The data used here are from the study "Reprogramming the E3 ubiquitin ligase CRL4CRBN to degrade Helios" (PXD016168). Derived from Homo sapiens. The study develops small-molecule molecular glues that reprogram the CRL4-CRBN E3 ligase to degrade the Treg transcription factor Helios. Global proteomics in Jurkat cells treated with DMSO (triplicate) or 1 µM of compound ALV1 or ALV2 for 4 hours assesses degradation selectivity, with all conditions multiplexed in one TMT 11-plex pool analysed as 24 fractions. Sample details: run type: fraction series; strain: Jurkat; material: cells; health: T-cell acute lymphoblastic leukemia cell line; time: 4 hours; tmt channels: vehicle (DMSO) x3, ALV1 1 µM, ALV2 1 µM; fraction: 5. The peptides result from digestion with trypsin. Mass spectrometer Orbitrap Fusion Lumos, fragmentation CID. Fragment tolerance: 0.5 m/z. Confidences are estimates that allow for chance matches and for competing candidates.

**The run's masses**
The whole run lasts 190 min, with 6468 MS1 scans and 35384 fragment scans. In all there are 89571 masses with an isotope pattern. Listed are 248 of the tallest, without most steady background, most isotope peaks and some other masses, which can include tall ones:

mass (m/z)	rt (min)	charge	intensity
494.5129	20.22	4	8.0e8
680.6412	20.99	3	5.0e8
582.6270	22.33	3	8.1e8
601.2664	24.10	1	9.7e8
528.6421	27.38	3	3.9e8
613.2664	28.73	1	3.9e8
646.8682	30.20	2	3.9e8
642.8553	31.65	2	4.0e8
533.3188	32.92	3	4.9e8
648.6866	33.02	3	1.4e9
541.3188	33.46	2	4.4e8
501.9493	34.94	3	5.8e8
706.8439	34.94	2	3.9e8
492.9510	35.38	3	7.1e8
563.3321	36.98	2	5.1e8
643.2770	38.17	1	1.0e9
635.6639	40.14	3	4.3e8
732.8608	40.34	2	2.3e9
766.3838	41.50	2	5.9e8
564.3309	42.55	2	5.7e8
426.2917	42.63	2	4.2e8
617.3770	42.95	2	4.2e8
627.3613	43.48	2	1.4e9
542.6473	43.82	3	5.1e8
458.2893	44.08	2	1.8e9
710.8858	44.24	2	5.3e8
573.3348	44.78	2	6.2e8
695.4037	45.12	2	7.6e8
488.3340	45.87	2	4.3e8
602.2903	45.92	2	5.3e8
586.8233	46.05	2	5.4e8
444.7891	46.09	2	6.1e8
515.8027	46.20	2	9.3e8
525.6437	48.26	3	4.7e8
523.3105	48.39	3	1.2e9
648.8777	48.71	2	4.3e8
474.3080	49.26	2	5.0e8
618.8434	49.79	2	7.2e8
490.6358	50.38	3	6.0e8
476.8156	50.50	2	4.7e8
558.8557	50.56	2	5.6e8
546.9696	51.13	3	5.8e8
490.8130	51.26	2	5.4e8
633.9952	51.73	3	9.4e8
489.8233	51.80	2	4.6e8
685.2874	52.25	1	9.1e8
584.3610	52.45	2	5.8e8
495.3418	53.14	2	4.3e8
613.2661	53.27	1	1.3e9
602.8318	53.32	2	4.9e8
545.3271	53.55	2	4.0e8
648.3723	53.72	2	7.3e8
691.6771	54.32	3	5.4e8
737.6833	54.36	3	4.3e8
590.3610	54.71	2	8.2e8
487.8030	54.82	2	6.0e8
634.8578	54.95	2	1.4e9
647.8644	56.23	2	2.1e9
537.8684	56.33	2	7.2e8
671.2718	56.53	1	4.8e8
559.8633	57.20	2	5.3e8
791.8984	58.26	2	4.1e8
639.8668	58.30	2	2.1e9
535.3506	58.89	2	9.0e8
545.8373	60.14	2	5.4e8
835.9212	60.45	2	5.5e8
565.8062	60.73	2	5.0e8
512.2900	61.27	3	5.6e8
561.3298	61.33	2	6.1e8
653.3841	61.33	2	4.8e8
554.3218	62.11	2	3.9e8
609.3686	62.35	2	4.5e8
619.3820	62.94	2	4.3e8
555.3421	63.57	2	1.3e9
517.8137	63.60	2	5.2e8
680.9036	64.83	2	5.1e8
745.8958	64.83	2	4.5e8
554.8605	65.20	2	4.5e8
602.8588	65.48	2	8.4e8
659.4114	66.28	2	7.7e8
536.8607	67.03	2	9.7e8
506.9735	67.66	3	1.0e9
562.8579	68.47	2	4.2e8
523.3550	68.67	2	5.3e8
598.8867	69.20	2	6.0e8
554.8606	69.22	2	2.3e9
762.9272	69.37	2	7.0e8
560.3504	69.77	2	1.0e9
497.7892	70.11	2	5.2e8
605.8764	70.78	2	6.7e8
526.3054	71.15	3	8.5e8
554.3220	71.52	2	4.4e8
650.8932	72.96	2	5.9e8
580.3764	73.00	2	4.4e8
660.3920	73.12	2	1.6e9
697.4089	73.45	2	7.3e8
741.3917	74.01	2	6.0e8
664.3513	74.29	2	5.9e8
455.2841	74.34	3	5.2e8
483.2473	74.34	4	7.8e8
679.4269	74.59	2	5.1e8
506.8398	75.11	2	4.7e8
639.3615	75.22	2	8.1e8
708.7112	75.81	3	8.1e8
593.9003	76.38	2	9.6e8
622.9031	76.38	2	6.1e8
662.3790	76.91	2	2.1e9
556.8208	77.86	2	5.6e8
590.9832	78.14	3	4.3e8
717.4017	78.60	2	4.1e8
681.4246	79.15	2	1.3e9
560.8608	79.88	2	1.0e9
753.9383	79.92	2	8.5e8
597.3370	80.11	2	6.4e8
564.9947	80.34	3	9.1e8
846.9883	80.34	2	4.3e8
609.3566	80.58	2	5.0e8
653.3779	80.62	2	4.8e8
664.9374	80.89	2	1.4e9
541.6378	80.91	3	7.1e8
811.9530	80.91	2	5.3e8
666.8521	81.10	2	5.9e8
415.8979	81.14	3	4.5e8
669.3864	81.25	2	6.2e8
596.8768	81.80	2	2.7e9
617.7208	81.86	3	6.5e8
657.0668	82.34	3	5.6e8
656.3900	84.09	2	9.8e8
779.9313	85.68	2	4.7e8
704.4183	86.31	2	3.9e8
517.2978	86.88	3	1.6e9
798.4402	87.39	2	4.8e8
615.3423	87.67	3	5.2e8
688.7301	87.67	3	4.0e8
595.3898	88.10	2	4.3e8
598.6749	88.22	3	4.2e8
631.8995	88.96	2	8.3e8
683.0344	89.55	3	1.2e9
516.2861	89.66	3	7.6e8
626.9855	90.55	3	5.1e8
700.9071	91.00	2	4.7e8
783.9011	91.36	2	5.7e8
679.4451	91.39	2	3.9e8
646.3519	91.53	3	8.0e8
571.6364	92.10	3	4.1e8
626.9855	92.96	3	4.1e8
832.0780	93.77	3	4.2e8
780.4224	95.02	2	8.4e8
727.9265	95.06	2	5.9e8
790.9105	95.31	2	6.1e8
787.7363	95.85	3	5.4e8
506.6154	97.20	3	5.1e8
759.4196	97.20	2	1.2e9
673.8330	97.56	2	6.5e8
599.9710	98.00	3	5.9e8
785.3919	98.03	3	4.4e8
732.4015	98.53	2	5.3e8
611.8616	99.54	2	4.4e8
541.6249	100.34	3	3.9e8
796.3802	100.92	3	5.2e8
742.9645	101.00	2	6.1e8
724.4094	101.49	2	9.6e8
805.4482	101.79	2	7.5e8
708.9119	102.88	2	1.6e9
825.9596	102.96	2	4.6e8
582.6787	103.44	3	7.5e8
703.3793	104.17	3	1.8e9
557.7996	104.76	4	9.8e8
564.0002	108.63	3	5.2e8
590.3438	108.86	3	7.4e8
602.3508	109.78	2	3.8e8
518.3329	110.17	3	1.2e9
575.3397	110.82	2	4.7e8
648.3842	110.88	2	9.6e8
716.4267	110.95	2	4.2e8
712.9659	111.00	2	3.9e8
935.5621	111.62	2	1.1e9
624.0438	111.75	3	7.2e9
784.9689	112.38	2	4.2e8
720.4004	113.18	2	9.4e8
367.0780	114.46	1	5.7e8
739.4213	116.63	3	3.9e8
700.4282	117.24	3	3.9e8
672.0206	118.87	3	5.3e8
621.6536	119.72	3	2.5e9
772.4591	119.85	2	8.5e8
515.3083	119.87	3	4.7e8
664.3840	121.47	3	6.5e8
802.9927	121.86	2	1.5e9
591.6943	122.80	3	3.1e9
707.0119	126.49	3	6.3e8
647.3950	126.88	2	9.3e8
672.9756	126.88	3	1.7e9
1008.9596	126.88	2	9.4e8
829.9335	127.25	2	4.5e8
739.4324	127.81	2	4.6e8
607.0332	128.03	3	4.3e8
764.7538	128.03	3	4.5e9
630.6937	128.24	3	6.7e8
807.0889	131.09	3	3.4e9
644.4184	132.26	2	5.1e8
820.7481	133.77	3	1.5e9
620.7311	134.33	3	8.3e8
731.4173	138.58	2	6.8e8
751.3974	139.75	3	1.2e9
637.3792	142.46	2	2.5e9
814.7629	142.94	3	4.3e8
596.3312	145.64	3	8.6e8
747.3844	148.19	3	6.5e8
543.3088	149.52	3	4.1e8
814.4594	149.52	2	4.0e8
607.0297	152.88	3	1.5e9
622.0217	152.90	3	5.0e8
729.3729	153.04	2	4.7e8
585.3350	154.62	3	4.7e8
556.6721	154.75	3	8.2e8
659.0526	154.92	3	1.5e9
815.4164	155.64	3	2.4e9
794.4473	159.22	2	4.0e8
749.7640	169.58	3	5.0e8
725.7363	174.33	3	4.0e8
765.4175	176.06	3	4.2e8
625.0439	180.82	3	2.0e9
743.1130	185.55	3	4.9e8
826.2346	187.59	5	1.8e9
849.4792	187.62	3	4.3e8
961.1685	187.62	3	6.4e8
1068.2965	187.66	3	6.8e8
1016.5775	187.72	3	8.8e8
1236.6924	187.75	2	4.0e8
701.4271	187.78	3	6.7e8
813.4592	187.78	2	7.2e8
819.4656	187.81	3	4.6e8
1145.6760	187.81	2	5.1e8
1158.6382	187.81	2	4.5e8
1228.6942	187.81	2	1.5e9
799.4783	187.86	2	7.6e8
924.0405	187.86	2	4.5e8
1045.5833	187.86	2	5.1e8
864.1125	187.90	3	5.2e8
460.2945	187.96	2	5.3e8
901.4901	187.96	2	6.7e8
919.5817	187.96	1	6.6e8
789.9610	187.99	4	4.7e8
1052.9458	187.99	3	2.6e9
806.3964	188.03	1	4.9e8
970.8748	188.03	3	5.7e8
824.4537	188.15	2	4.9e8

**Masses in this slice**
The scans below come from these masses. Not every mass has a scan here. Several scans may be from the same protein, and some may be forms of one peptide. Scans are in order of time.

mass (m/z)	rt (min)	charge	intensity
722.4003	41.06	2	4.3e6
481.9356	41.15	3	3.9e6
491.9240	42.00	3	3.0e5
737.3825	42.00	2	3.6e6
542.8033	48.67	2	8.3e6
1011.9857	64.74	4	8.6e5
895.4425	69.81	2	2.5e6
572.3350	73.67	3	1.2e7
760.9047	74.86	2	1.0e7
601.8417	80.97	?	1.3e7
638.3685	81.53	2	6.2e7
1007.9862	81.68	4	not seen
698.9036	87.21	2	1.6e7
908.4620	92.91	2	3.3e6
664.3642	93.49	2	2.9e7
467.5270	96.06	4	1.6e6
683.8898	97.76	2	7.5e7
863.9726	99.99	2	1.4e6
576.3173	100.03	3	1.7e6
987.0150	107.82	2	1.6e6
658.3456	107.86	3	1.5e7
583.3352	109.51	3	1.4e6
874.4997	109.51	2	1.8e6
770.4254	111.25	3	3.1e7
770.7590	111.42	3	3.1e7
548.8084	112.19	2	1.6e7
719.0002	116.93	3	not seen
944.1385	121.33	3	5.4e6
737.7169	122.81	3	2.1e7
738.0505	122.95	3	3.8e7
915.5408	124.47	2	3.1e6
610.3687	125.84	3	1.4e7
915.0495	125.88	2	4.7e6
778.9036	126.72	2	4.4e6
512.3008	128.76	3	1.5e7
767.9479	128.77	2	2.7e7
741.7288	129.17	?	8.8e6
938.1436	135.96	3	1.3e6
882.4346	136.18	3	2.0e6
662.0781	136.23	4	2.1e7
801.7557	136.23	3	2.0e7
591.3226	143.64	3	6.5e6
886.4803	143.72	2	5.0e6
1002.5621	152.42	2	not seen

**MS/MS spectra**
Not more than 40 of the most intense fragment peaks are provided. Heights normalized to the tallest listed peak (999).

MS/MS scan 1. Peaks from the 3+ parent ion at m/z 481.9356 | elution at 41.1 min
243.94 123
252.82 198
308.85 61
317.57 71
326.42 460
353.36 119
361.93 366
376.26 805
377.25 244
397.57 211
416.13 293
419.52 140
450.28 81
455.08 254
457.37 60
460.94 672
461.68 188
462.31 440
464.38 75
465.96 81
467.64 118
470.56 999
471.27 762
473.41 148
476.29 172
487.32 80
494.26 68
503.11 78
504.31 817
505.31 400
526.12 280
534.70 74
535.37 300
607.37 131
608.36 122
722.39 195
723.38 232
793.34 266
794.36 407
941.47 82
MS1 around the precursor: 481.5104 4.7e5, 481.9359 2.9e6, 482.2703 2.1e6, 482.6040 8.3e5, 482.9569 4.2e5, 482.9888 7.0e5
Leading candidate: [TMT6plex]-YTIDAM[Oxidation]QK[TMT6plex]
ID confidence: very high, 99%
Other candidates: -
From: Ubiquitin carboxyl-terminal hydrolase 36 (USP36, Q9P275)
Marked peaks: 252.82 y2++, 326.42 y3++, 361.93 y4++ or b4++, 376.26 y1, 377.25 y1 M+1, 397.57 b5++, 419.52 y5++, 461.68 b6-H2O++, 470.56 b6++, 487.32 y2-NH3, 494.26 b2, 504.31 y2, 526.12 y7++ or b7-H2O++, 534.70 b7++, 607.37 b3, 722.39 y4 or b4, 793.34 b5

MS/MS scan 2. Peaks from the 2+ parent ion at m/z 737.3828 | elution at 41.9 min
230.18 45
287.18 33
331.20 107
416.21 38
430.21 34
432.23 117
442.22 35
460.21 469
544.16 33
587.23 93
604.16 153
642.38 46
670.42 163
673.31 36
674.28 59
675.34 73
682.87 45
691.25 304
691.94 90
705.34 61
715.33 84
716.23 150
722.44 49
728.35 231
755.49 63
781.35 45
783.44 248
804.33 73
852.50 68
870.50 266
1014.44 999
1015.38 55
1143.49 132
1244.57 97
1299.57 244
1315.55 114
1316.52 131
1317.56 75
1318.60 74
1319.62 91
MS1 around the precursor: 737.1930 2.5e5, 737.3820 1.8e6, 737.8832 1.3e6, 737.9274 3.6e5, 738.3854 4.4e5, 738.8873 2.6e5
Leading candidate: [TMT6plex]-TEPLISPGC[Carbamidomethyl]DR
ID confidence: very high, 99%
Other candidates: -
From: Consortin (CNST, Q6PJW8)
Marked peaks: 331.20 b1, 432.23 a2, 442.22 b2-H2O, 460.21 b2, 587.23 y5-NH3, 604.16 y5, 642.38 a4, 670.42 b4, 673.31 y6-H2O, 674.28 y6-NH3, 691.25 y6, 728.35 p-H2O++, 755.49 a5, 783.44 b5, 804.33 y7, 852.50 b6-H2O, 870.50 b6, 1014.44 y9, 1015.38 y9 M+1, 1143.49 y10, 1299.57 b10

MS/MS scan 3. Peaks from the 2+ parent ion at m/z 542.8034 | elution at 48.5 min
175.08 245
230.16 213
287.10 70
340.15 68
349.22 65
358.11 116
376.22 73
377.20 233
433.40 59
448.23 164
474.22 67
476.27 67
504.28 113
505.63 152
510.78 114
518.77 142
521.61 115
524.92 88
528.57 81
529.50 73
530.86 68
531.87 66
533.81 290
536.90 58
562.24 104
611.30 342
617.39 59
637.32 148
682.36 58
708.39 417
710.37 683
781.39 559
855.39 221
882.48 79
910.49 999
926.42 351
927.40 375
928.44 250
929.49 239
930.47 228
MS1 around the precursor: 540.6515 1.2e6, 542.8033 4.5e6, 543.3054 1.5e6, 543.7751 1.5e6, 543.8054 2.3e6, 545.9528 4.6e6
Leading candidate: [TMT6plex]-FAYVAER
ID confidence: very high, 99%
Other candidates: -
From: Cytoplasmic protein NCK2 (NCK2, O43639)
Marked peaks: 175.08 y1, 287.10 y2-NH3, 349.22 a1, 358.11 y3-NH3, 377.20 b1, 448.23 b2, 474.22 y4, 533.81 p-H2O++, 611.30 b3, 637.32 y5, 682.36 a4, 708.39 y6, 710.37 b4, 781.39 b5, 882.48 a6, 910.49 b6

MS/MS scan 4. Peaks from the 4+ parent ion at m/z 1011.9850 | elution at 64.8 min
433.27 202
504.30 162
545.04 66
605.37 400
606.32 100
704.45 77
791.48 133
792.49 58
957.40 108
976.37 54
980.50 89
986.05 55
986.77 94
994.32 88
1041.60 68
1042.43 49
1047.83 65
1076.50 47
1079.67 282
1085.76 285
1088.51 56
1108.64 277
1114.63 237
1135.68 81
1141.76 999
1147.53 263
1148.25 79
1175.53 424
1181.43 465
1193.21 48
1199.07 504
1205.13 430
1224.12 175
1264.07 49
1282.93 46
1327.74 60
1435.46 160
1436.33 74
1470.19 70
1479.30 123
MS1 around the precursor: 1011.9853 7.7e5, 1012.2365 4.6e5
Leading candidate: [TMT6plex]-ESQHTVEPLGSSPC[Carbamidomethyl]C[Carbamidomethyl]HQM[Oxidation]DVQTDSPSLSVTAGK[TMT6plex] as its M+1 isotope
ID confidence: moderate, 75%
Other candidates: [TMT6plex]-ESQ[Deamidated]HTVEPLGSSPC[Carbamidomethyl]C[Carbamidomethyl]HQM[Oxidation]DVQTDSPSLSVTAGK[TMT6plex], very low, 5%; anything else, very low, 20%
From: Consortin (CNST, Q6PJW8), if the peptide is right
Marked peaks (best match): 433.27 y2, 504.30 y3, 545.04 y9++, 605.37 y4, 606.32 y4 M+1, 704.45 y5, 791.48 y6, 792.49 y6 M+1, 957.40 b23+++, 1088.51 y9, 1175.53 y10, 1435.46 b23++

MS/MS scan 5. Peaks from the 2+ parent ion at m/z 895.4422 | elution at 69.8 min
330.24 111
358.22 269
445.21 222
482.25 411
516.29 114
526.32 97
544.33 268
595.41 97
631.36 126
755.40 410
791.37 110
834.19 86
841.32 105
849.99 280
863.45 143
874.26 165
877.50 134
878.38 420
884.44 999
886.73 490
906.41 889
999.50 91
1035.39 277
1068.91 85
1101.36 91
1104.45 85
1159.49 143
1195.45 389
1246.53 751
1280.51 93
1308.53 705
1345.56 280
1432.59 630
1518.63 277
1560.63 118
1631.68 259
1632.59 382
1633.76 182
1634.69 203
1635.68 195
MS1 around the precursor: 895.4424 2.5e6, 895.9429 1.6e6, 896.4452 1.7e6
Leading candidate: [TMT6plex]-QSVSC[Carbamidomethyl]DEC[Carbamidomethyl]IPLPR
ID confidence: very high, 99%
Other candidates: -
From: Serine/threonine-protein phosphatase 2A activator (PTPA, Q15257)
Marked peaks: 330.24 a1, 358.22 b1, 445.21 b2, 482.25 y4, 516.29 a3, 526.32 b3-H2O, 544.33 b3, 595.41 y5, 631.36 b4, 755.40 y6, 791.37 b5, 878.38 a6, 884.44 y7, 886.73 p-H2O++, 906.41 b6, 999.50 y8, 1035.39 b7, 1159.49 y9, 1195.45 b8, 1246.53 y10, 1280.51 a9, 1308.53 b9, 1345.56 y11, 1432.59 y12, 1518.63 b11

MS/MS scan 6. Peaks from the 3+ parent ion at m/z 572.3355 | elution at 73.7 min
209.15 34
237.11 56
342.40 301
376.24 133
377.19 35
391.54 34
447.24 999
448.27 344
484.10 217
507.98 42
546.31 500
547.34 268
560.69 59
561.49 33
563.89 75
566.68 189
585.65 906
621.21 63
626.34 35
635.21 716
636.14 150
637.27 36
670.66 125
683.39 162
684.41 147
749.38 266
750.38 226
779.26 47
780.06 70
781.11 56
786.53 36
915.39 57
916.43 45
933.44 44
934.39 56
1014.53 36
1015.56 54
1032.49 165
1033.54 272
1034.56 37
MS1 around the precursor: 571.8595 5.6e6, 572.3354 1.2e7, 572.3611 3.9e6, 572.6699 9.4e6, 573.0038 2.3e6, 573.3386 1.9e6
Leading candidate: [TMT6plex]-EYNIPSVHVAK[TMT6plex]
ID confidence: very high, 99%
Other candidates: -
From: Src-like-adapter 2 (SLA2, Q9H6Q3)
Marked peaks: 342.40 y4++, 376.24 y1, 377.19 y1 M+1, 447.24 y2, 448.27 y2 M+1, 484.10 y7++, 546.31 y3, 566.68 p-H2O+++, 585.65 b8++, 635.21 b9++, 670.66 b10++, 683.39 y4, 749.38 b4, 915.39 b6-H2O, 933.44 b6, 1014.53 b7-H2O, 1015.56 b7-NH3, 1032.49 b7

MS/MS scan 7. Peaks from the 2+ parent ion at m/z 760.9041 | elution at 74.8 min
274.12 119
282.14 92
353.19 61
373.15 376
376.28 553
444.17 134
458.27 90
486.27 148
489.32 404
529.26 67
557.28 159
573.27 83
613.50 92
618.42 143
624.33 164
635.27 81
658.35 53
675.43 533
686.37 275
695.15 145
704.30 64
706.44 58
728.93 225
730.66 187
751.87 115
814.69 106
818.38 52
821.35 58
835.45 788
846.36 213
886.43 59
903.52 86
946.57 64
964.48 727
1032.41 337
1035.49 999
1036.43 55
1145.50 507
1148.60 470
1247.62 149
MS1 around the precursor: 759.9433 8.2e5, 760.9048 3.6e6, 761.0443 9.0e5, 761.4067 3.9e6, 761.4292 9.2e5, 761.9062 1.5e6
Leading candidate: LC[Carbamidomethyl]VIAEC[Carbamidomethyl]GELK[TMT6plex]
ID confidence: very high, 99%
Other candidates: -
From: Peptidyl-prolyl cis-trans isomerase D (PPID, Q08752)
Marked peaks: 274.12 b2, 373.15 b3, 376.28 y1, 458.27 a4, 486.27 b4, 489.32 y2, 529.26 a5, 557.28 b5, 618.42 y3, 624.33 y9++, 675.43 y4, 686.37 b6, 704.30 y10++, 751.87 p-H2O++, 835.45 y5, 846.36 b7, 886.43 b8-NH3, 903.52 b8, 946.57 y6-H2O, 964.48 y6, 1032.41 b9, 1035.49 y7, 1036.43 y7 M+1, 1145.50 b10, 1148.60 y8, 1247.62 y9

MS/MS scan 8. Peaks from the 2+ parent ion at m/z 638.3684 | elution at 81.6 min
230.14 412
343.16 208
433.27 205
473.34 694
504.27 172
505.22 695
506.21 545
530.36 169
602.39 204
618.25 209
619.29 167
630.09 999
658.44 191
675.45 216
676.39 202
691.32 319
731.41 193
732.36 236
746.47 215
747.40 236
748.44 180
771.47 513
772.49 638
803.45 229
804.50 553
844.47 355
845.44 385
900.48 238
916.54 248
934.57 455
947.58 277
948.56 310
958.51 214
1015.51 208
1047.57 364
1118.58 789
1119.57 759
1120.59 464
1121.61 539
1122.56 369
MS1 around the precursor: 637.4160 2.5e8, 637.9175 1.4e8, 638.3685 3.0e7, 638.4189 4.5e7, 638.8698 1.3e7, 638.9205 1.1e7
Leading candidate: [TMT6plex]-C[Carbamidomethyl]DIIIISGR
ID confidence: low, 60%
Other candidates: anything else, low, 40%
From: Vigilin (HDLBP, Q00341), if the peptide is right
Marked peaks: 505.22 b2, 618.25 b3, 658.44 y6, 731.41 b4, 771.47 y7, 844.47 b5

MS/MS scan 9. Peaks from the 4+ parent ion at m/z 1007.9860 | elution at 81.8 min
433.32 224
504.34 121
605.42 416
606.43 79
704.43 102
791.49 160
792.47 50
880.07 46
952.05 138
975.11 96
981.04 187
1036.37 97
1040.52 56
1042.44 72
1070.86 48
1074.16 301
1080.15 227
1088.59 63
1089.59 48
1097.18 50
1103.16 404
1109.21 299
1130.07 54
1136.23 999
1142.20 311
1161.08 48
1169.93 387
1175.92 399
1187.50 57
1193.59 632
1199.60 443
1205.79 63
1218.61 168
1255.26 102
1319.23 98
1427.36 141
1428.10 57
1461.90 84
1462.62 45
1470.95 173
Leading candidate: [TMT6plex]-ESQHTVEPLGSSPC[Carbamidomethyl]C[Carbamidomethyl]HQMDVQTDSPSLSVTAGK[TMT6plex] as its M+1 isotope
ID confidence: high, 90%
Other candidates: -
From: Consortin (CNST, Q6PJW8)
Marked peaks: 433.32 y2, 504.34 y3, 605.42 y4, 606.43 y4 M+1, 704.43 y5, 791.49 y6, 792.47 y6 M+1, 880.07 b21+++, 952.05 b23+++, 975.11 b24-H2O+++ or b24-NH3+++, 981.04 b24+++, 1040.52 b7, 1042.44 b26+++, 1080.15 b27+++, 1088.59 y9, 1089.59 y9 M+1, 1109.21 b28+++, 1142.20 b29+++, 1175.92 b30+++ or y10, 1199.60 b31+++, 1205.79 b19++, 1255.26 b20++, 1319.23 b21++, 1427.36 b23++, 1461.90 b24-H2O++, 1470.95 b24++

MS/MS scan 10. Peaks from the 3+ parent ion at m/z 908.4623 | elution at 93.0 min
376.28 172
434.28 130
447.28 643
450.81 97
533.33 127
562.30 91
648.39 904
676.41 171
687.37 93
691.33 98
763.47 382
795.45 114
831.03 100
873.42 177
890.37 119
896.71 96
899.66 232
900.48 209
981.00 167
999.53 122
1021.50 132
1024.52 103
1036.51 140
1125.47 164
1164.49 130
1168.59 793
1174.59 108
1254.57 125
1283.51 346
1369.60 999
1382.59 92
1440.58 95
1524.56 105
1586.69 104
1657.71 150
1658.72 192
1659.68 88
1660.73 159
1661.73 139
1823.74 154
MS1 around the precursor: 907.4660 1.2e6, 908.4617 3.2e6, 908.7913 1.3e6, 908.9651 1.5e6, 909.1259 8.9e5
Leading candidate: [TMT6plex]-ASNGQWYQMNDSLVHSSNVK[TMT6plex]
ID confidence: very high, 99%
Other candidates: -
From: Ubiquitin carboxyl-terminal hydrolase 36 (USP36, Q9P275)
Marked peaks: 376.28 y1, 450.81 y6++, 648.39 b9++, 676.41 y4, 687.37 b5, 763.47 y5, 873.42 b6, 900.48 y6, 981.00 b15++, 999.53 y7, 1024.52 b16++, 1036.51 b7, 1125.47 b18++, 1164.49 b8, 1168.59 y18++, 1174.59 b19++, 1524.56 b11, 1823.74 b14

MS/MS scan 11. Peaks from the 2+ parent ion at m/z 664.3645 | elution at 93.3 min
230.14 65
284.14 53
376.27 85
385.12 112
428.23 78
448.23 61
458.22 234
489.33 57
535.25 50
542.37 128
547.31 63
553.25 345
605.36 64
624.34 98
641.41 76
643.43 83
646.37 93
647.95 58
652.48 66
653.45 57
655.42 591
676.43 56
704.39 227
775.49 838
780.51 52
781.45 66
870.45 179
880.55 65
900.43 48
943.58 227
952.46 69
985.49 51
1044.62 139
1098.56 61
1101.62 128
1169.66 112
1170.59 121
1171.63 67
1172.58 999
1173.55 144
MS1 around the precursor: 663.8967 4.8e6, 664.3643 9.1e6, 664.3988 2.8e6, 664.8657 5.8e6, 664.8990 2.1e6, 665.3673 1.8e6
Leading candidate: [TMT6plex]-LDFVAPATGAH
ID confidence: very high, 99%
Other candidates: -
From: U5 small nuclear ribonucleoprotein 200 kDa helicase (SNRNP200, O75643)
Marked peaks: 284.14 y3, 385.12 y4, 458.22 b2, 535.25 y6-H2O, 553.25 y6, 605.36 b3, 624.34 y7, 655.42 p-H2O++, 676.43 a4, 704.39 b4, 775.49 b5, 870.45 y9, 943.58 b7, 985.49 y10, 1044.62 b8, 1101.62 b9, 1172.58 b10, 1173.55 b10 M+1

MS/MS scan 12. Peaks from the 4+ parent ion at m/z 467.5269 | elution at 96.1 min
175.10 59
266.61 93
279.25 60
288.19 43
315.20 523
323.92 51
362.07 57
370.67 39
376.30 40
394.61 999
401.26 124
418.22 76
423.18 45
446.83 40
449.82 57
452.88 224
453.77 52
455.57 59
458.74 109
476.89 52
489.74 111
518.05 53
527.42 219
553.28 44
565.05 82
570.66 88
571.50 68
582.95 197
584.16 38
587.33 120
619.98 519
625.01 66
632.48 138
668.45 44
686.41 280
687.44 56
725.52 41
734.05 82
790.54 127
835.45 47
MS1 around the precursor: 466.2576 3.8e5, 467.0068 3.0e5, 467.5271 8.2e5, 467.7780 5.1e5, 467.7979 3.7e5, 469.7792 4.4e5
Leading candidate: [TMT6plex]-RQDALRPDVWLLR
ID confidence: very high, 99%
Other candidates: -
From: Spermatogenesis-associated protein 2 (SPATA2, Q9UM82)
Marked peaks: 175.10 y1, 288.19 y2, 315.20 b3++, 394.61 b8+++, 401.26 y3 or y6++, 449.82 y7++, 489.74 b10+++, 565.05 b12+++, 587.33 y4, 619.98 y10++, 686.41 y5, 687.44 y5 M+1, 734.05 b10++, 790.54 b11++

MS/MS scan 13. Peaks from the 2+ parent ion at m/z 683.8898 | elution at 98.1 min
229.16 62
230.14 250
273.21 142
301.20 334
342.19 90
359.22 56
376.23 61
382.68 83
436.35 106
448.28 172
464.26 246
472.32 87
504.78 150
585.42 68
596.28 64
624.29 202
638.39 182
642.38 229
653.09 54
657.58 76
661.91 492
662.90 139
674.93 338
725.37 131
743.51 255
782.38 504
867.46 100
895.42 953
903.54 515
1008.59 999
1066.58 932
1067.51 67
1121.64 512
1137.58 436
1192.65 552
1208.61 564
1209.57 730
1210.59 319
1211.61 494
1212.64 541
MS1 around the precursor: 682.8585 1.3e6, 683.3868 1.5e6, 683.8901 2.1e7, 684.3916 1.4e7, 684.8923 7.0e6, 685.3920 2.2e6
Leading candidate: [TMT6plex]-AYC[Carbamidomethyl]TGLLLAR
ID confidence: very high, 99%
Other candidates: -
From: Large ribosomal subunit protein uL18 (RPL5, P46777)
Marked peaks: 229.16 y2-NH3, 273.21 a1, 301.20 b1, 342.19 y3-NH3, 359.22 y3, 436.35 a2, 464.26 b2, 472.32 y4, 585.42 y5, 596.28 a3, 624.29 b3, 642.38 y6, 674.93 p-H2O++, 725.37 b4, 743.51 y7, 782.38 b5, 867.46 a6, 895.42 b6, 903.54 y8, 1008.59 b7, 1066.58 y9, 1067.51 y9 M+1, 1121.64 b8, 1192.65 b9

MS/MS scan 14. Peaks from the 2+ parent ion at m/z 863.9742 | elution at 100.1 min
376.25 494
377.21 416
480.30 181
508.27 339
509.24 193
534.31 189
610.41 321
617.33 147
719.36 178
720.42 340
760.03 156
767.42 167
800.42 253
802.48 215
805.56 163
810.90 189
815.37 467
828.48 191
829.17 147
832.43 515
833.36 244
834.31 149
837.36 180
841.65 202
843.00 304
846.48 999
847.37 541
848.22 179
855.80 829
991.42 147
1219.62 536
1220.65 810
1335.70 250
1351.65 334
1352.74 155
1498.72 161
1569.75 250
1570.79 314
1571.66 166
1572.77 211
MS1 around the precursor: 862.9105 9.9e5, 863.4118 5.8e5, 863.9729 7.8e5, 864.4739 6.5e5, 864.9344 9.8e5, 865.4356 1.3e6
Leading candidate: [TMT6plex]-FMPNNQLNYK[TMT6plex]
ID confidence: high, 95%
Other candidates: -
From: Spermatogenesis-associated protein 2 (SPATA2, Q9UM82)
Marked peaks: 376.25 y1, 480.30 a2, 508.27 b2, 610.41 y8++, 719.36 b4, 815.37 b5-H2O, 855.80 p-NH3++, 991.42 y6-NH3, 1219.62 y8, 1351.65 b9, 1352.74 b9 M+1

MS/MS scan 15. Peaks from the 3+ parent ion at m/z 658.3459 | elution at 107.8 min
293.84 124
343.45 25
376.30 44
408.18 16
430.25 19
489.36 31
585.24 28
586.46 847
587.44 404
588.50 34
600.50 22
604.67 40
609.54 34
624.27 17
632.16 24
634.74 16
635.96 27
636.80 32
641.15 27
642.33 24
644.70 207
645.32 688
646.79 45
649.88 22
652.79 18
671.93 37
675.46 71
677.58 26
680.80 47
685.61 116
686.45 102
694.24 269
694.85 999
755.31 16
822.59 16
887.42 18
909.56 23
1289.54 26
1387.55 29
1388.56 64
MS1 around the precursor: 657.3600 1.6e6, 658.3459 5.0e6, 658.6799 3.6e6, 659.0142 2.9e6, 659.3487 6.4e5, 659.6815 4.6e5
Leading candidate: [TMT6plex]-DC[Carbamidomethyl]SYFNSNAVPLK[TMT6plex]
ID confidence: high, 90%
Other candidates: -
From: Phosphatidylinositol 4-phosphate 3-kinase C2 domain-containing subunit beta (PIK3C2B, O00750)
Marked peaks: 293.84 y3++, 343.45 y4++, 376.30 y1, 489.36 y2, 586.46 y3, 587.44 y3 M+1, 600.50 b8-H2O++, 635.96 b9-H2O++, 644.70 b9++, 685.61 y4 or b10-H2O++, 694.24 b10++, 755.31 b4, 1387.55 b10

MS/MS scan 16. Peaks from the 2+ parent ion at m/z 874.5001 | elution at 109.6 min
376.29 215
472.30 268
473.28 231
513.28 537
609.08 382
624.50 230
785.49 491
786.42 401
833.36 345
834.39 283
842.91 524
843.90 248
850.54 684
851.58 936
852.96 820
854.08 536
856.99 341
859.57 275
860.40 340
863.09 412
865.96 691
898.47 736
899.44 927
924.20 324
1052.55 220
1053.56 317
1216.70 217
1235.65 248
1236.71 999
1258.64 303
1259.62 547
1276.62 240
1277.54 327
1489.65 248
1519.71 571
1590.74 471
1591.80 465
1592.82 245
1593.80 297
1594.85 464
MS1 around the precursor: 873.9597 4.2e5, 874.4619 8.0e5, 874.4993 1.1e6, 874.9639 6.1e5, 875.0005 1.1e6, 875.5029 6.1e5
Leading candidate: [TMT6plex]-PGEGGTGLPGPPLITR
ID confidence: high, 85%
Other candidates: anything else, very low, 15%
From: Receptor-type tyrosine-protein phosphatase kappa (PTPRK, Q15262)
Marked peaks: 513.28 b3, 785.49 b7, 850.54 y8, 898.47 b8, 1052.55 b10, 1235.65 y13

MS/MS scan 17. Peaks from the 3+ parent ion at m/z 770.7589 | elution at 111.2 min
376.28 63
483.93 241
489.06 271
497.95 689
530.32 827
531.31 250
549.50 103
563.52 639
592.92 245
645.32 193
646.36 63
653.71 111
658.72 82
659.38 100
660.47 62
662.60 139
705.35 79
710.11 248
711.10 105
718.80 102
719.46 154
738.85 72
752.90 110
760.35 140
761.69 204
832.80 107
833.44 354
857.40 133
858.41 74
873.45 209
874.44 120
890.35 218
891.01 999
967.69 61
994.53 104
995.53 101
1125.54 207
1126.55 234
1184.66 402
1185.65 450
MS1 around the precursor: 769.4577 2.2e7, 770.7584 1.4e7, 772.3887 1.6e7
Leading candidate: [TMT6plex]-LSQTPTHMPTILDDPGK[TMT6plex] as its M+1 isotope
ID confidence: very high, 99%
Other candidates: -
From: Ubiquitin carboxyl-terminal hydrolase 36 (USP36, Q9P275)
Marked peaks: 376.28 y1, 497.95 b7++, 530.32 y3, 531.31 y3 M+1, 563.52 b8++, 592.92 y9++, 645.32 y4, 646.36 y4 M+1, 658.72 y10++, 659.38 b4, 662.60 b10++, 718.80 b11++, 760.35 y5, 833.44 b13++, 857.40 b6, 858.41 b6 M+1, 873.45 y6, 874.44 y6 M+1, 890.35 b14++, 967.69 b16++, 994.53 b7, 1125.54 b8, 1184.66 y9

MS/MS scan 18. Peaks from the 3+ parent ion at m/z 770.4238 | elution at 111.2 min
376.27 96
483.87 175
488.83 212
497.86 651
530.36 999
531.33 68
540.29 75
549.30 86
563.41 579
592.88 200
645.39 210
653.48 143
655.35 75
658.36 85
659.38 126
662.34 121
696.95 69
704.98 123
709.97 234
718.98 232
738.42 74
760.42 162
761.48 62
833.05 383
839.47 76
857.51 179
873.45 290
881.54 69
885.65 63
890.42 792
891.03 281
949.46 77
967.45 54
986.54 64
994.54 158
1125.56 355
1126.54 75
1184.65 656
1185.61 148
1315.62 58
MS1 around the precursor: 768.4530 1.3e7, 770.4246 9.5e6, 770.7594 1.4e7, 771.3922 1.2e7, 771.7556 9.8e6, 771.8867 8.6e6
Leading candidate: [TMT6plex]-LSQTPTHMPTILDDPGK[TMT6plex]
ID confidence: very high, 99%
Other candidates: -
From: Ubiquitin carboxyl-terminal hydrolase 36 (USP36, Q9P275)
Marked peaks: 376.27 y1, 497.86 b7++, 530.36 y3, 531.33 y3 M+1, 540.29 b3-H2O, 563.41 b8++, 592.88 y9++, 645.39 y4, 653.48 b10-H2O++, 658.36 y10++, 659.38 b4, 662.34 b10++, 709.97 b11-H2O++, 718.98 b11++, 738.42 b5-H2O, 760.42 y5, 761.48 y5 M+1, 833.05 b13++, 839.47 b6-H2O, 857.51 b6, 873.45 y6, 881.54 b14-H2O++, 890.42 b14++, 967.45 b16++, 986.54 y7, 994.54 b7, 1125.56 b8, 1126.54 b8 M+1, 1184.65 y9, 1185.61 y9 M+1, 1315.62 y10

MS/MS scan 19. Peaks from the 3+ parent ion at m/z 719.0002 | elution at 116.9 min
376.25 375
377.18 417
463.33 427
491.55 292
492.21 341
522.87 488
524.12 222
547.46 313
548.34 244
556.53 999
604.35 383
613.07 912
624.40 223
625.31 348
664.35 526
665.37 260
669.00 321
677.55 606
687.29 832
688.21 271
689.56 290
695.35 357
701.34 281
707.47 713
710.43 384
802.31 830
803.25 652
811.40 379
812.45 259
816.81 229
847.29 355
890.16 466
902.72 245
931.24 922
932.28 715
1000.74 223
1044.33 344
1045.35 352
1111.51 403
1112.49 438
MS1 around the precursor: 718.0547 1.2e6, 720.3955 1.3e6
Leading candidate: [TMT6plex]-YVTAFNGELEDYM[Oxidation]SDR
ID confidence: very high, 99%
Other candidates: -
From: DNA repair protein XRCC1 (XRCC1, P18887)
Marked peaks: 377.18 y3, 492.21 b2, 522.87 y8++, 524.12 y4, 547.46 b8-H2O++, 556.53 b8++, 613.07 b9++, 664.35 b4, 665.37 b4 M+1, 677.55 b10++, 687.29 y5, 688.21 y5 M+1, 802.31 y6, 811.40 b5, 816.81 b12++, 890.16 b13++, 931.24 y7, 1044.33 y8, 1111.51 b8

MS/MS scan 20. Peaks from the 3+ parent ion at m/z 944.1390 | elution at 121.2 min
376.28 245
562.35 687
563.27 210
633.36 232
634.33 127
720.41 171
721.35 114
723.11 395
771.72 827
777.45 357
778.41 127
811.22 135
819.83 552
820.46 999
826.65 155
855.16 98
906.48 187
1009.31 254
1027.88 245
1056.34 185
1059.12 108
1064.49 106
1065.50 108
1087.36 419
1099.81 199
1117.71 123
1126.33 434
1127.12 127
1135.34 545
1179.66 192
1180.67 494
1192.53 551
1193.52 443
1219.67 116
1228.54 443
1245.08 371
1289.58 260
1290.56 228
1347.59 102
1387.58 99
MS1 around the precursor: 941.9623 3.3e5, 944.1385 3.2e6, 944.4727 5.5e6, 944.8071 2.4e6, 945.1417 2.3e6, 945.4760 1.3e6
Leading candidate: NDIEWGVLHQPPPPAGSEEGSAWK[TMT6plex]
ID confidence: very high, 99%
Other candidates: -
From: Mid1-interacting protein 1 (MID1IP1, Q9NPA3)
Marked peaks: 376.28 y1, 562.35 y2, 563.27 y2 M+1, 633.36 y3, 634.33 y3 M+1, 720.41 y4, 723.11 y12++, 771.72 y13++, 777.45 y5, 778.41 y5 M+1, 819.83 y14++, 826.65 b15++, 855.16 b16++, 906.48 y6, 1009.31 y17++, 1027.88 b19++, 1056.34 b20++, 1064.49 b9, 1087.36 y19++, 1099.81 b21++, 1135.34 b22++, 1179.66 y9, 1192.53 b10, 1193.52 b10 M+1, 1228.54 b23++, 1245.08 y21++, 1289.58 b11, 1290.56 b11 M+1, 1347.59 y11

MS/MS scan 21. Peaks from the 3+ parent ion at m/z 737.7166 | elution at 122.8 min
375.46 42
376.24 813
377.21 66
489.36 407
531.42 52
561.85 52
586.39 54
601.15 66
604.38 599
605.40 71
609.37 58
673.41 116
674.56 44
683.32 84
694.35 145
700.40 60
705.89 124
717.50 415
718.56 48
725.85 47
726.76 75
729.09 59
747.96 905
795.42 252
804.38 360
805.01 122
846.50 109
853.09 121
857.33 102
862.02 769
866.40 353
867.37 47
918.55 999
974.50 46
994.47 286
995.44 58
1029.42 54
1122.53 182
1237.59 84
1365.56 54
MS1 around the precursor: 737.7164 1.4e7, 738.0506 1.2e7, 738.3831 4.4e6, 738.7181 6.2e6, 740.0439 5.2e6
Leading candidate: [TMT6plex]-WDYTAQQDQELDIK[TMT6plex]
ID confidence: very high, 99%
Other candidates: -
From: Cytoplasmic protein NCK2 (NCK2, O43639)
Marked peaks: 376.24 y1, 377.21 y1 M+1, 489.36 y2, 531.42 b2, 561.85 b7++, 586.39 y3-H2O, 604.38 y3, 605.40 y3 M+1, 609.37 y8++, 673.41 y9++, 683.32 b9++, 694.35 b3, 717.50 y4, 718.56 y4 M+1, 747.96 b10++, 795.42 b4, 804.38 b11++, 846.50 y5, 853.09 b12-H2O++, 862.02 b12++, 866.40 b5, 867.37 b5 M+1, 918.55 b13++, 974.50 y6, 994.47 b6, 995.44 b6 M+1, 1122.53 b7, 1237.59 b8, 1365.56 b9

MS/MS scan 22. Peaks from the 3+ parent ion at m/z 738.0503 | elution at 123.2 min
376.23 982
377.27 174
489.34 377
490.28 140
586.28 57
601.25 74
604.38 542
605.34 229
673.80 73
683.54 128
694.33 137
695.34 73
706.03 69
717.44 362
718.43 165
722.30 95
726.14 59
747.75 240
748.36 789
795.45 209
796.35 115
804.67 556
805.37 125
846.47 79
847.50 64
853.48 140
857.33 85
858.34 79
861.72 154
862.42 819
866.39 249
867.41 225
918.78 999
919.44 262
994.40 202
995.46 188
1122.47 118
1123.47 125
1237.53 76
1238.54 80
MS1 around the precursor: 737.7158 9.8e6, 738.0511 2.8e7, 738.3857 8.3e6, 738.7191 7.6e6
Leading candidate: [TMT6plex]-WDYTAQQDQELDIK[TMT6plex] as its M+1 isotope
ID confidence: high, 95%
Other candidates: -
From: Cytoplasmic protein NCK2 (NCK2, O43639)
Marked peaks: 376.23 y1, 377.27 y1 M+1, 489.34 y2, 490.28 y2 M+1, 586.28 y3-H2O, 604.38 y3, 605.34 y3 M+1, 673.80 y9++, 683.54 b9++, 694.33 b3, 695.34 b3 M+1, 717.44 y4, 718.43 y4 M+1, 747.75 b10++, 795.45 b4 or b11-H2O++, 804.67 b11++, 846.47 y5, 861.72 b12++, 866.39 b5, 918.78 b13++, 994.40 b6, 1122.47 b7, 1237.53 b8

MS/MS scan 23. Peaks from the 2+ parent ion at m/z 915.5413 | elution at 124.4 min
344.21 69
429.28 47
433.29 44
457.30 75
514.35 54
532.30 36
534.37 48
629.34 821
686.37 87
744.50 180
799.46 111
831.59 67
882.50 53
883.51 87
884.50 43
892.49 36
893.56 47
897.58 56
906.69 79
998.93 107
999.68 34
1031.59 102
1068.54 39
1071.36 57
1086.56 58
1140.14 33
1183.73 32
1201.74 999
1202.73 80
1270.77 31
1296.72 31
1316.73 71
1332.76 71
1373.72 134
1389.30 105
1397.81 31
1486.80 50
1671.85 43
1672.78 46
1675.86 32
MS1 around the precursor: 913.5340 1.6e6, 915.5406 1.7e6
Leading candidate: [TMT6plex]-NIGN[Deamidated]GIISSPLTGK[TMT6plex]
ID confidence: very high, 98%
Other candidates: -
From: Ubiquitin carboxyl-terminal hydrolase 36 (USP36, Q9P275)
Marked peaks: 344.21 b1, 429.28 a2, 433.29 y2, 457.30 b2, 514.35 b3, 534.37 y3, 629.34 b4, 686.37 b5, 744.50 y5, 799.46 b6, 831.59 y6, 906.69 p-H2O++, 999.68 b8, 1031.59 y8, 1068.54 b9-H2O, 1086.56 b9, 1201.74 y10, 1202.73 y10 M+1, 1296.72 b11, 1316.73 y11, 1373.72 y12, 1397.81 b12, 1486.80 y13

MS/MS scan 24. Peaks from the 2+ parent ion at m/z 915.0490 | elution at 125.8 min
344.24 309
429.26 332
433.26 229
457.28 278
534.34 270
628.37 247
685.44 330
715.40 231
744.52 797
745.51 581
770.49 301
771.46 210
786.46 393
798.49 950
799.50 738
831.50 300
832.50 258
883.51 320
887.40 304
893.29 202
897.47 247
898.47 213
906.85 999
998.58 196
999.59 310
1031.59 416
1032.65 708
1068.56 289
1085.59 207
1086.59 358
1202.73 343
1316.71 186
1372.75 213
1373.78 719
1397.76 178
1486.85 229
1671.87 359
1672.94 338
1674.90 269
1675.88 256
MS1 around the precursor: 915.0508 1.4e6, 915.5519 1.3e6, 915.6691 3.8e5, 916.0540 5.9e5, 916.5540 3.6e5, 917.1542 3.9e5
Compared with scan 23, this peptide measures about 0.98 Da lighter. Shared peaks include that scan's b1, b2, y2, y3, y5, y6 and y8.
Leading candidate: [TMT6plex]-NIGNGIISSPLTGK[TMT6plex]
ID confidence: very high, 99%
Other candidates: -
From: Ubiquitin carboxyl-terminal hydrolase 36 (USP36, Q9P275)
Marked peaks: 344.24 b1, 429.26 a2, 433.26 y2, 457.28 b2, 534.34 y3, 628.37 b4, 685.44 b5, 744.52 y5, 770.49 a6, 798.49 b6, 831.50 y6, 906.85 p-NH3++, 998.58 b8, 1031.59 y8, 1068.56 b9-NH3, 1085.59 b9, 1372.75 y12

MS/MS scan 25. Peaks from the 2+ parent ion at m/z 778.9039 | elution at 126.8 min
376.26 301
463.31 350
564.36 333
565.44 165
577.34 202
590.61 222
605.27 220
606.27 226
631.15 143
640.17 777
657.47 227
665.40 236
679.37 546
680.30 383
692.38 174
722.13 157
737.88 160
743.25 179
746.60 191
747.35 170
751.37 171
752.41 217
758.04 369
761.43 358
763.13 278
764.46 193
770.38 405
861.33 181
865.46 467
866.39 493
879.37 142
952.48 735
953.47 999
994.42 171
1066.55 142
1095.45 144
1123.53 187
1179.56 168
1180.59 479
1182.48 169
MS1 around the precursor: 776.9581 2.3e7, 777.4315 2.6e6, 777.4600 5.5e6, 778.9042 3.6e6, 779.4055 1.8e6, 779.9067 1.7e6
Leading candidate: MFVGGLSWDTSK[TMT6plex]
ID confidence: very high, 99%
Other candidates: -
From: Isoform 3 of Heterogeneous nuclear ribonucleoprotein A/B (HNRNPAB, Q99729-3) (or a close relative)
Marked peaks: 376.26 y1, 463.31 y2, 564.36 y3, 565.44 y3 M+1, 577.34 a6, 605.27 b6, 640.17 y10++, 679.37 y4, 692.38 b7, 865.46 y5, 952.48 y6, 1179.56 y9

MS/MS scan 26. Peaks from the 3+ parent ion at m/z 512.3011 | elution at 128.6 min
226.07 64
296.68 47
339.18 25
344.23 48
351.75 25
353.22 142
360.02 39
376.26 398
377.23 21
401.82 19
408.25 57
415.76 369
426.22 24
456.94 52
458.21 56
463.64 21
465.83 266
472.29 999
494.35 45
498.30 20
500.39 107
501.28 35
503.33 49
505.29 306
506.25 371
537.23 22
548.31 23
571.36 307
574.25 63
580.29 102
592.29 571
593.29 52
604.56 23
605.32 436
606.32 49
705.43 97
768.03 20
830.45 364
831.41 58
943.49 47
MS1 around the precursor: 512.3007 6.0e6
Leading candidate: [TMT6plex]-DFLPQLSEK[TMT6plex]
ID confidence: very high, 99%
Other candidates: -
From: TBC1 domain family member 9B (TBC1D9B, Q66K14)
Marked peaks: 296.68 y3++, 344.23 y4-H2O++, 351.75 b4++, 353.22 y4++, 376.26 y1, 377.23 y1 M+1, 408.25 y5-H2O++, 415.76 b5++, 465.83 y6++, 472.29 b6++, 505.29 y2, 506.25 p-H2O+++, 571.36 b8-H2O++, 574.25 y3-H2O, 580.29 b8++, 592.29 y3, 593.29 y3 M+1, 605.32 b3, 606.32 b3 M+1, 705.43 y4, 830.45 b5, 831.41 b5 M+1, 943.49 b6

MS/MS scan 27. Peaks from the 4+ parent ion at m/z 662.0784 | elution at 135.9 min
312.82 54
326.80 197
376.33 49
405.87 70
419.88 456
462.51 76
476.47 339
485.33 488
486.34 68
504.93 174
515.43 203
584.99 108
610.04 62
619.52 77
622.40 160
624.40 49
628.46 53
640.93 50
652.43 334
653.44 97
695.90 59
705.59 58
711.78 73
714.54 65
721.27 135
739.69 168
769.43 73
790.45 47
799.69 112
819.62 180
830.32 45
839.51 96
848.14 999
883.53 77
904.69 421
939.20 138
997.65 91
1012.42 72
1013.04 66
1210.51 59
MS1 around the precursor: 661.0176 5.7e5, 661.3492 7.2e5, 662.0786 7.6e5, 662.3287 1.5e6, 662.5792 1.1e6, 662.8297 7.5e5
Leading candidate: [TMT6plex]-DVAHWLGC[Carbamidomethyl]SATSTFNFHPNVR
ID confidence: very high, 99%
Other candidates: -
From: U5 small nuclear ribonucleoprotein 200 kDa helicase (SNRNP200, O75643)
Marked peaks: 326.80 b4++, 419.88 b5++, 476.47 b6++, 485.33 y4, 486.34 y4 M+1, 504.93 b7++, 515.43 b3, 584.99 b8++, 610.04 y10++, 622.40 y5, 624.40 a4, 628.46 b9++, 652.43 b4, 653.44 b4 M+1, 695.90 y12++, 714.54 b11++, 721.27 b17+++, 739.69 y13++, 769.43 y6, 799.69 b13-H2O++, 819.62 y14++, 848.14 y15++, 883.53 y7, 904.69 y16++, 939.20 b15++, 997.65 y17++

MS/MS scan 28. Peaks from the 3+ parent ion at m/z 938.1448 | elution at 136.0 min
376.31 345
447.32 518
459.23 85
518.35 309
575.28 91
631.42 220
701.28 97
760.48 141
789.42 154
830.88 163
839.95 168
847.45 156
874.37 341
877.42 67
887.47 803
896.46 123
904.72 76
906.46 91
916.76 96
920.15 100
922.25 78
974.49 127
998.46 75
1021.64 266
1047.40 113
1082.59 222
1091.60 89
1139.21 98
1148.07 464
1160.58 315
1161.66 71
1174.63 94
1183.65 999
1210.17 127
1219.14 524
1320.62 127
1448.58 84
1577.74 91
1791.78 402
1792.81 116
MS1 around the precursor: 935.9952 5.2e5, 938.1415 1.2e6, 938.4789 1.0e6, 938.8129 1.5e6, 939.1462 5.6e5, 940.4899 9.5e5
Leading candidate: [TMT6plex]-SAALEDC[Carbamidomethyl]ALC[Carbamidomethyl]QETLSSSELAAK[TMT6plex]
ID confidence: very high, 99%
Other candidates: -
From: Lateral signaling target protein 2 homolog (ZFYVE28, Q9HCC9)
Marked peaks: 376.31 y1, 447.32 y2, 459.23 b3, 518.35 y3, 631.42 y4, 701.28 b5, 760.48 y5, 789.42 b12++, 830.88 b13-H2O++, 839.95 b13++, 847.45 y6, 887.47 b14-H2O++, 896.46 b14++, 974.49 b16-H2O++, 1021.64 y8, 1047.40 b8, 1082.59 b18-H2O++, 1091.60 b18++, 1139.21 b19-H2O++, 1148.07 b19++, 1160.58 b9, 1161.66 b9 M+1, 1174.63 b20-H2O++, 1183.65 b20++, 1210.17 b21-H2O++, 1219.14 b21++, 1320.62 b10, 1448.58 b11, 1577.74 b12, 1791.78 b14, 1792.81 b14 M+1

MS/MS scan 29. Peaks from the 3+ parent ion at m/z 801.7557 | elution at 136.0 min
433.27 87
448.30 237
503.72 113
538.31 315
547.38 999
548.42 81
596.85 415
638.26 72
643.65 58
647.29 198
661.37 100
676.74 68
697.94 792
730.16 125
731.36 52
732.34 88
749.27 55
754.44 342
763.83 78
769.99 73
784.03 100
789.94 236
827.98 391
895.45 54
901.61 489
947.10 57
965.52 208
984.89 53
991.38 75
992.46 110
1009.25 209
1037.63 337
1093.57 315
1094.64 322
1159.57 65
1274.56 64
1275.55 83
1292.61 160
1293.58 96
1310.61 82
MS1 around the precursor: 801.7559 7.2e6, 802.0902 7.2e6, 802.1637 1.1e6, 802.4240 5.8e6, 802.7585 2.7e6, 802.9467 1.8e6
Leading candidate: NTNGSQFFITTVPTPHLDGK[TMT6plex]
ID confidence: very high, 99%
Other candidates: -
From: Peptidyl-prolyl cis-trans isomerase D (PPID, Q08752)
Marked peaks: 433.27 y2, 448.30 y6++, 547.38 y8++, 596.85 y9++, 647.29 y10++, 661.37 y4, 697.94 y11++, 730.16 y18+++, 732.34 b7-NH3, 749.27 b7, 754.44 y12++, 763.83 y19+++, 827.98 y13++, 895.45 y6, 901.61 y14++, 965.52 y15++, 991.38 b9-H2O, 992.46 b9-NH3, 1009.25 y16++, 1037.63 y17++, 1093.57 y8, 1094.64 y18++, 1292.61 b12-H2O, 1293.58 b12-H2O M+1, 1310.61 b12

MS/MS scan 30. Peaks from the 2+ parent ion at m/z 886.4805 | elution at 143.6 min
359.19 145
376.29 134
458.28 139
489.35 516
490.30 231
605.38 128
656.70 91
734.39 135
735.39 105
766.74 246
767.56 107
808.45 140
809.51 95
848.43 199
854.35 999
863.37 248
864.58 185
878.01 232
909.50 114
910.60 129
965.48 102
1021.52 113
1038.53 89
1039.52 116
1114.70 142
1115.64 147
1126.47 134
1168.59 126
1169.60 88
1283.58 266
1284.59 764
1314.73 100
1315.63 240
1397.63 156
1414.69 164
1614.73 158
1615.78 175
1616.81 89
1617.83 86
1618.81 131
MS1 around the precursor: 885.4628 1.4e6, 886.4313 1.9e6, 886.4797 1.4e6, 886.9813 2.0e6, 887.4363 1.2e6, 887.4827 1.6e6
Leading candidate: [TMT6plex]-EVFEETGFDIK[TMT6plex]
ID confidence: very high, 99%
Other candidates: -
From: m7GpppN-mRNA hydrolase (DCP2, Q8IU60)
Marked peaks: 359.19 b1, 376.29 y1, 458.28 b2, 489.35 y2, 490.30 y2 M+1, 605.38 b3, 734.39 b4, 808.45 y5, 809.51 y5 M+1, 863.37 b5, 909.50 y6, 1021.52 b7, 1038.53 y7, 1168.59 b8, 1169.60 b8 M+1, 1283.58 b9, 1314.73 y9

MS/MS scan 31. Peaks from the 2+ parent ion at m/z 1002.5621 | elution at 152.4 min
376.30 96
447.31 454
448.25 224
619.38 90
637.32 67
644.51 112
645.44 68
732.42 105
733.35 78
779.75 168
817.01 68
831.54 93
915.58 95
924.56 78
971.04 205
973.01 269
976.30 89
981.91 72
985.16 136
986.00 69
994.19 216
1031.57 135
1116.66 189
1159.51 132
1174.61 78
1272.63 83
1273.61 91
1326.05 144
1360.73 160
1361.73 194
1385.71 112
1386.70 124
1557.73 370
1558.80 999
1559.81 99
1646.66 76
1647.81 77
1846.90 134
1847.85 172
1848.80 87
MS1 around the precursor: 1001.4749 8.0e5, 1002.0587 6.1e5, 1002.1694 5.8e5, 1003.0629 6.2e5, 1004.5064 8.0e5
Leading candidate: [TMT6plex]-REEGWWVVIGDAK[TMT6plex] as its M+1 isotope
ID confidence: high, 90%
Other candidates: -
From: U5 small nuclear ribonucleoprotein 200 kDa helicase (SNRNP200, O75643)
Marked peaks: 376.30 y1, 447.31 y2, 619.38 y4, 644.51 b3, 732.42 y5, 831.54 y6, 1116.66 y8

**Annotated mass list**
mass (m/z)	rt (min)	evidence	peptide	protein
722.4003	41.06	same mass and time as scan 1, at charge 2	[TMT6plex]-YTIDAM[Oxidation]QK[TMT6plex]	USP36
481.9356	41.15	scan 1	[TMT6plex]-YTIDAM[Oxidation]QK[TMT6plex]	USP36
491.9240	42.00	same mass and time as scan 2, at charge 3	[TMT6plex]-TEPLISPGC[Carbamidomethyl]DR	CNST
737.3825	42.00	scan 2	[TMT6plex]-TEPLISPGC[Carbamidomethyl]DR	CNST
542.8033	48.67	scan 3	[TMT6plex]-FAYVAER	NCK2
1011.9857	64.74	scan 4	[TMT6plex]-ESQHTVEPLGSSPC[Carbamidomethyl]C[Carbamidomethyl]HQM[Oxidation]DVQTDSPSLSVTAGK[TMT6plex] as its M+1 isotope (uncertain)	CNST, if the peptide is right
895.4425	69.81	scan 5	[TMT6plex]-QSVSC[Carbamidomethyl]DEC[Carbamidomethyl]IPLPR	PTPA
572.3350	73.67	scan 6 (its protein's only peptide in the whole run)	[TMT6plex]-EYNIPSVHVAK[TMT6plex]	SLA2 (rests on one peptide)
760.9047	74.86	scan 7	LC[Carbamidomethyl]VIAEC[Carbamidomethyl]GELK[TMT6plex]	PPID
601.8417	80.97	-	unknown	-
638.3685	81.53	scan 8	[TMT6plex]-C[Carbamidomethyl]DIIIISGR (uncertain)	HDLBP, if the peptide is right
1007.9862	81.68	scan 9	[TMT6plex]-ESQHTVEPLGSSPC[Carbamidomethyl]C[Carbamidomethyl]HQMDVQTDSPSLSVTAGK[TMT6plex] as its M+1 isotope	CNST
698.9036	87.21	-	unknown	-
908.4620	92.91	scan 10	[TMT6plex]-ASNGQWYQMNDSLVHSSNVK[TMT6plex]	USP36
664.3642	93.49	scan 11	[TMT6plex]-LDFVAPATGAH	SNRNP200
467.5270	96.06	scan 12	[TMT6plex]-RQDALRPDVWLLR	SPATA2
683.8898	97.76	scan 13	[TMT6plex]-AYC[Carbamidomethyl]TGLLLAR	RPL5
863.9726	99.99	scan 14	[TMT6plex]-FMPNNQLNYK[TMT6plex]	SPATA2
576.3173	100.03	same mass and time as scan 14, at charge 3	[TMT6plex]-FMPNNQLNYK[TMT6plex]	SPATA2
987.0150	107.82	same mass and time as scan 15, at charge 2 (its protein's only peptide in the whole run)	[TMT6plex]-DC[Carbamidomethyl]SYFNSNAVPLK[TMT6plex]	PIK3C2B (rests on one peptide)
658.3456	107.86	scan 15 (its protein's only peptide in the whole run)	[TMT6plex]-DC[Carbamidomethyl]SYFNSNAVPLK[TMT6plex]	PIK3C2B (rests on one peptide)
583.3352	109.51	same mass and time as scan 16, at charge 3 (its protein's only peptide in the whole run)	[TMT6plex]-PGEGGTGLPGPPLITR	PTPRK (rests on one peptide)
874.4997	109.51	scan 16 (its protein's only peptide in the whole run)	[TMT6plex]-PGEGGTGLPGPPLITR	PTPRK (rests on one peptide)
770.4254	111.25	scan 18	[TMT6plex]-LSQTPTHMPTILDDPGK[TMT6plex]	USP36
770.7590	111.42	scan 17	[TMT6plex]-LSQTPTHMPTILDDPGK[TMT6plex] as its M+1 isotope	USP36
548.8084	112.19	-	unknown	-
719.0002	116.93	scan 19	[TMT6plex]-YVTAFNGELEDYM[Oxidation]SDR	XRCC1
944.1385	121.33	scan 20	NDIEWGVLHQPPPPAGSEEGSAWK[TMT6plex]	MID1IP1
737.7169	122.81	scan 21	[TMT6plex]-WDYTAQQDQELDIK[TMT6plex]	NCK2
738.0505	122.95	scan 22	[TMT6plex]-WDYTAQQDQELDIK[TMT6plex] as its M+1 isotope	NCK2
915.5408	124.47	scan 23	[TMT6plex]-NIGN[Deamidated]GIISSPLTGK[TMT6plex]	USP36
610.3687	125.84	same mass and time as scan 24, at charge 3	[TMT6plex]-NIGNGIISSPLTGK[TMT6plex]	USP36
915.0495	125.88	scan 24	[TMT6plex]-NIGNGIISSPLTGK[TMT6plex]	USP36
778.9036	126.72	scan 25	MFVGGLSWDTSK[TMT6plex]	HNRNPAB (or a close relative)
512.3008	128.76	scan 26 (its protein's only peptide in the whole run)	[TMT6plex]-DFLPQLSEK[TMT6plex]	TBC1D9B (rests on one peptide)
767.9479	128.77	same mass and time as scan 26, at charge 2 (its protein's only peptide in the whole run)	[TMT6plex]-DFLPQLSEK[TMT6plex]	TBC1D9B (rests on one peptide)
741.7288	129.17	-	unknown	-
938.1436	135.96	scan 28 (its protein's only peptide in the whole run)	[TMT6plex]-SAALEDC[Carbamidomethyl]ALC[Carbamidomethyl]QETLSSSELAAK[TMT6plex]	ZFYVE28 (rests on one peptide)
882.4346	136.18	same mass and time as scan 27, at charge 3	[TMT6plex]-DVAHWLGC[Carbamidomethyl]SATSTFNFHPNVR	SNRNP200
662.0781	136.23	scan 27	[TMT6plex]-DVAHWLGC[Carbamidomethyl]SATSTFNFHPNVR	SNRNP200
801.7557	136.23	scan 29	NTNGSQFFITTVPTPHLDGK[TMT6plex]	PPID
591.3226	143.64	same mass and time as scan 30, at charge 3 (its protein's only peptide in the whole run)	[TMT6plex]-EVFEETGFDIK[TMT6plex]	DCP2 (rests on one peptide)
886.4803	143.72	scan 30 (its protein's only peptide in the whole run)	[TMT6plex]-EVFEETGFDIK[TMT6plex]	DCP2 (rests on one peptide)
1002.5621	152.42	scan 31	[TMT6plex]-REEGWWVVIGDAK[TMT6plex] as its M+1 isotope	SNRNP200

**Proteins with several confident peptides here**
- Scans 1, 10, 17, 18, 23 and 24: 4 peptides of Ubiquitin carboxyl-terminal hydrolase 36 (USP36, Q9P275). These scans cover residues 215-222, 389-408, 456-469 and 518-534 of its 1123 residues.
- Scans 2 and 9: 2 peptides of Consortin (CNST, Q6PJW8). These scans cover residues 325-357 and 431-441 of its 725 residues. Scan 4 may belong here too.
- Scans 3, 21 and 22: 2 peptides of Cytoplasmic protein NCK2 (NCK2, O43639). These scans cover residues 11-24 and 120-126 of its 380 residues.
- Scans 7 and 29: 2 peptides of Peptidyl-prolyl cis-trans isomerase D (PPID, Q08752). These scans cover residues 126-145 and 175-185 of its 370 residues.
- Scans 11, 27 and 31: 3 peptides of U5 small nuclear ribonucleoprotein 200 kDa helicase (SNRNP200, O75643). These scans cover residues 1499-1519, 2060-2072 and 2092-2102 of its 2136 residues.
- Scans 12 and 14: 2 peptides of Spermatogenesis-associated protein 2 (SPATA2, Q9UM82). These scans cover residues 349-361 and 501-510 of its 520 residues.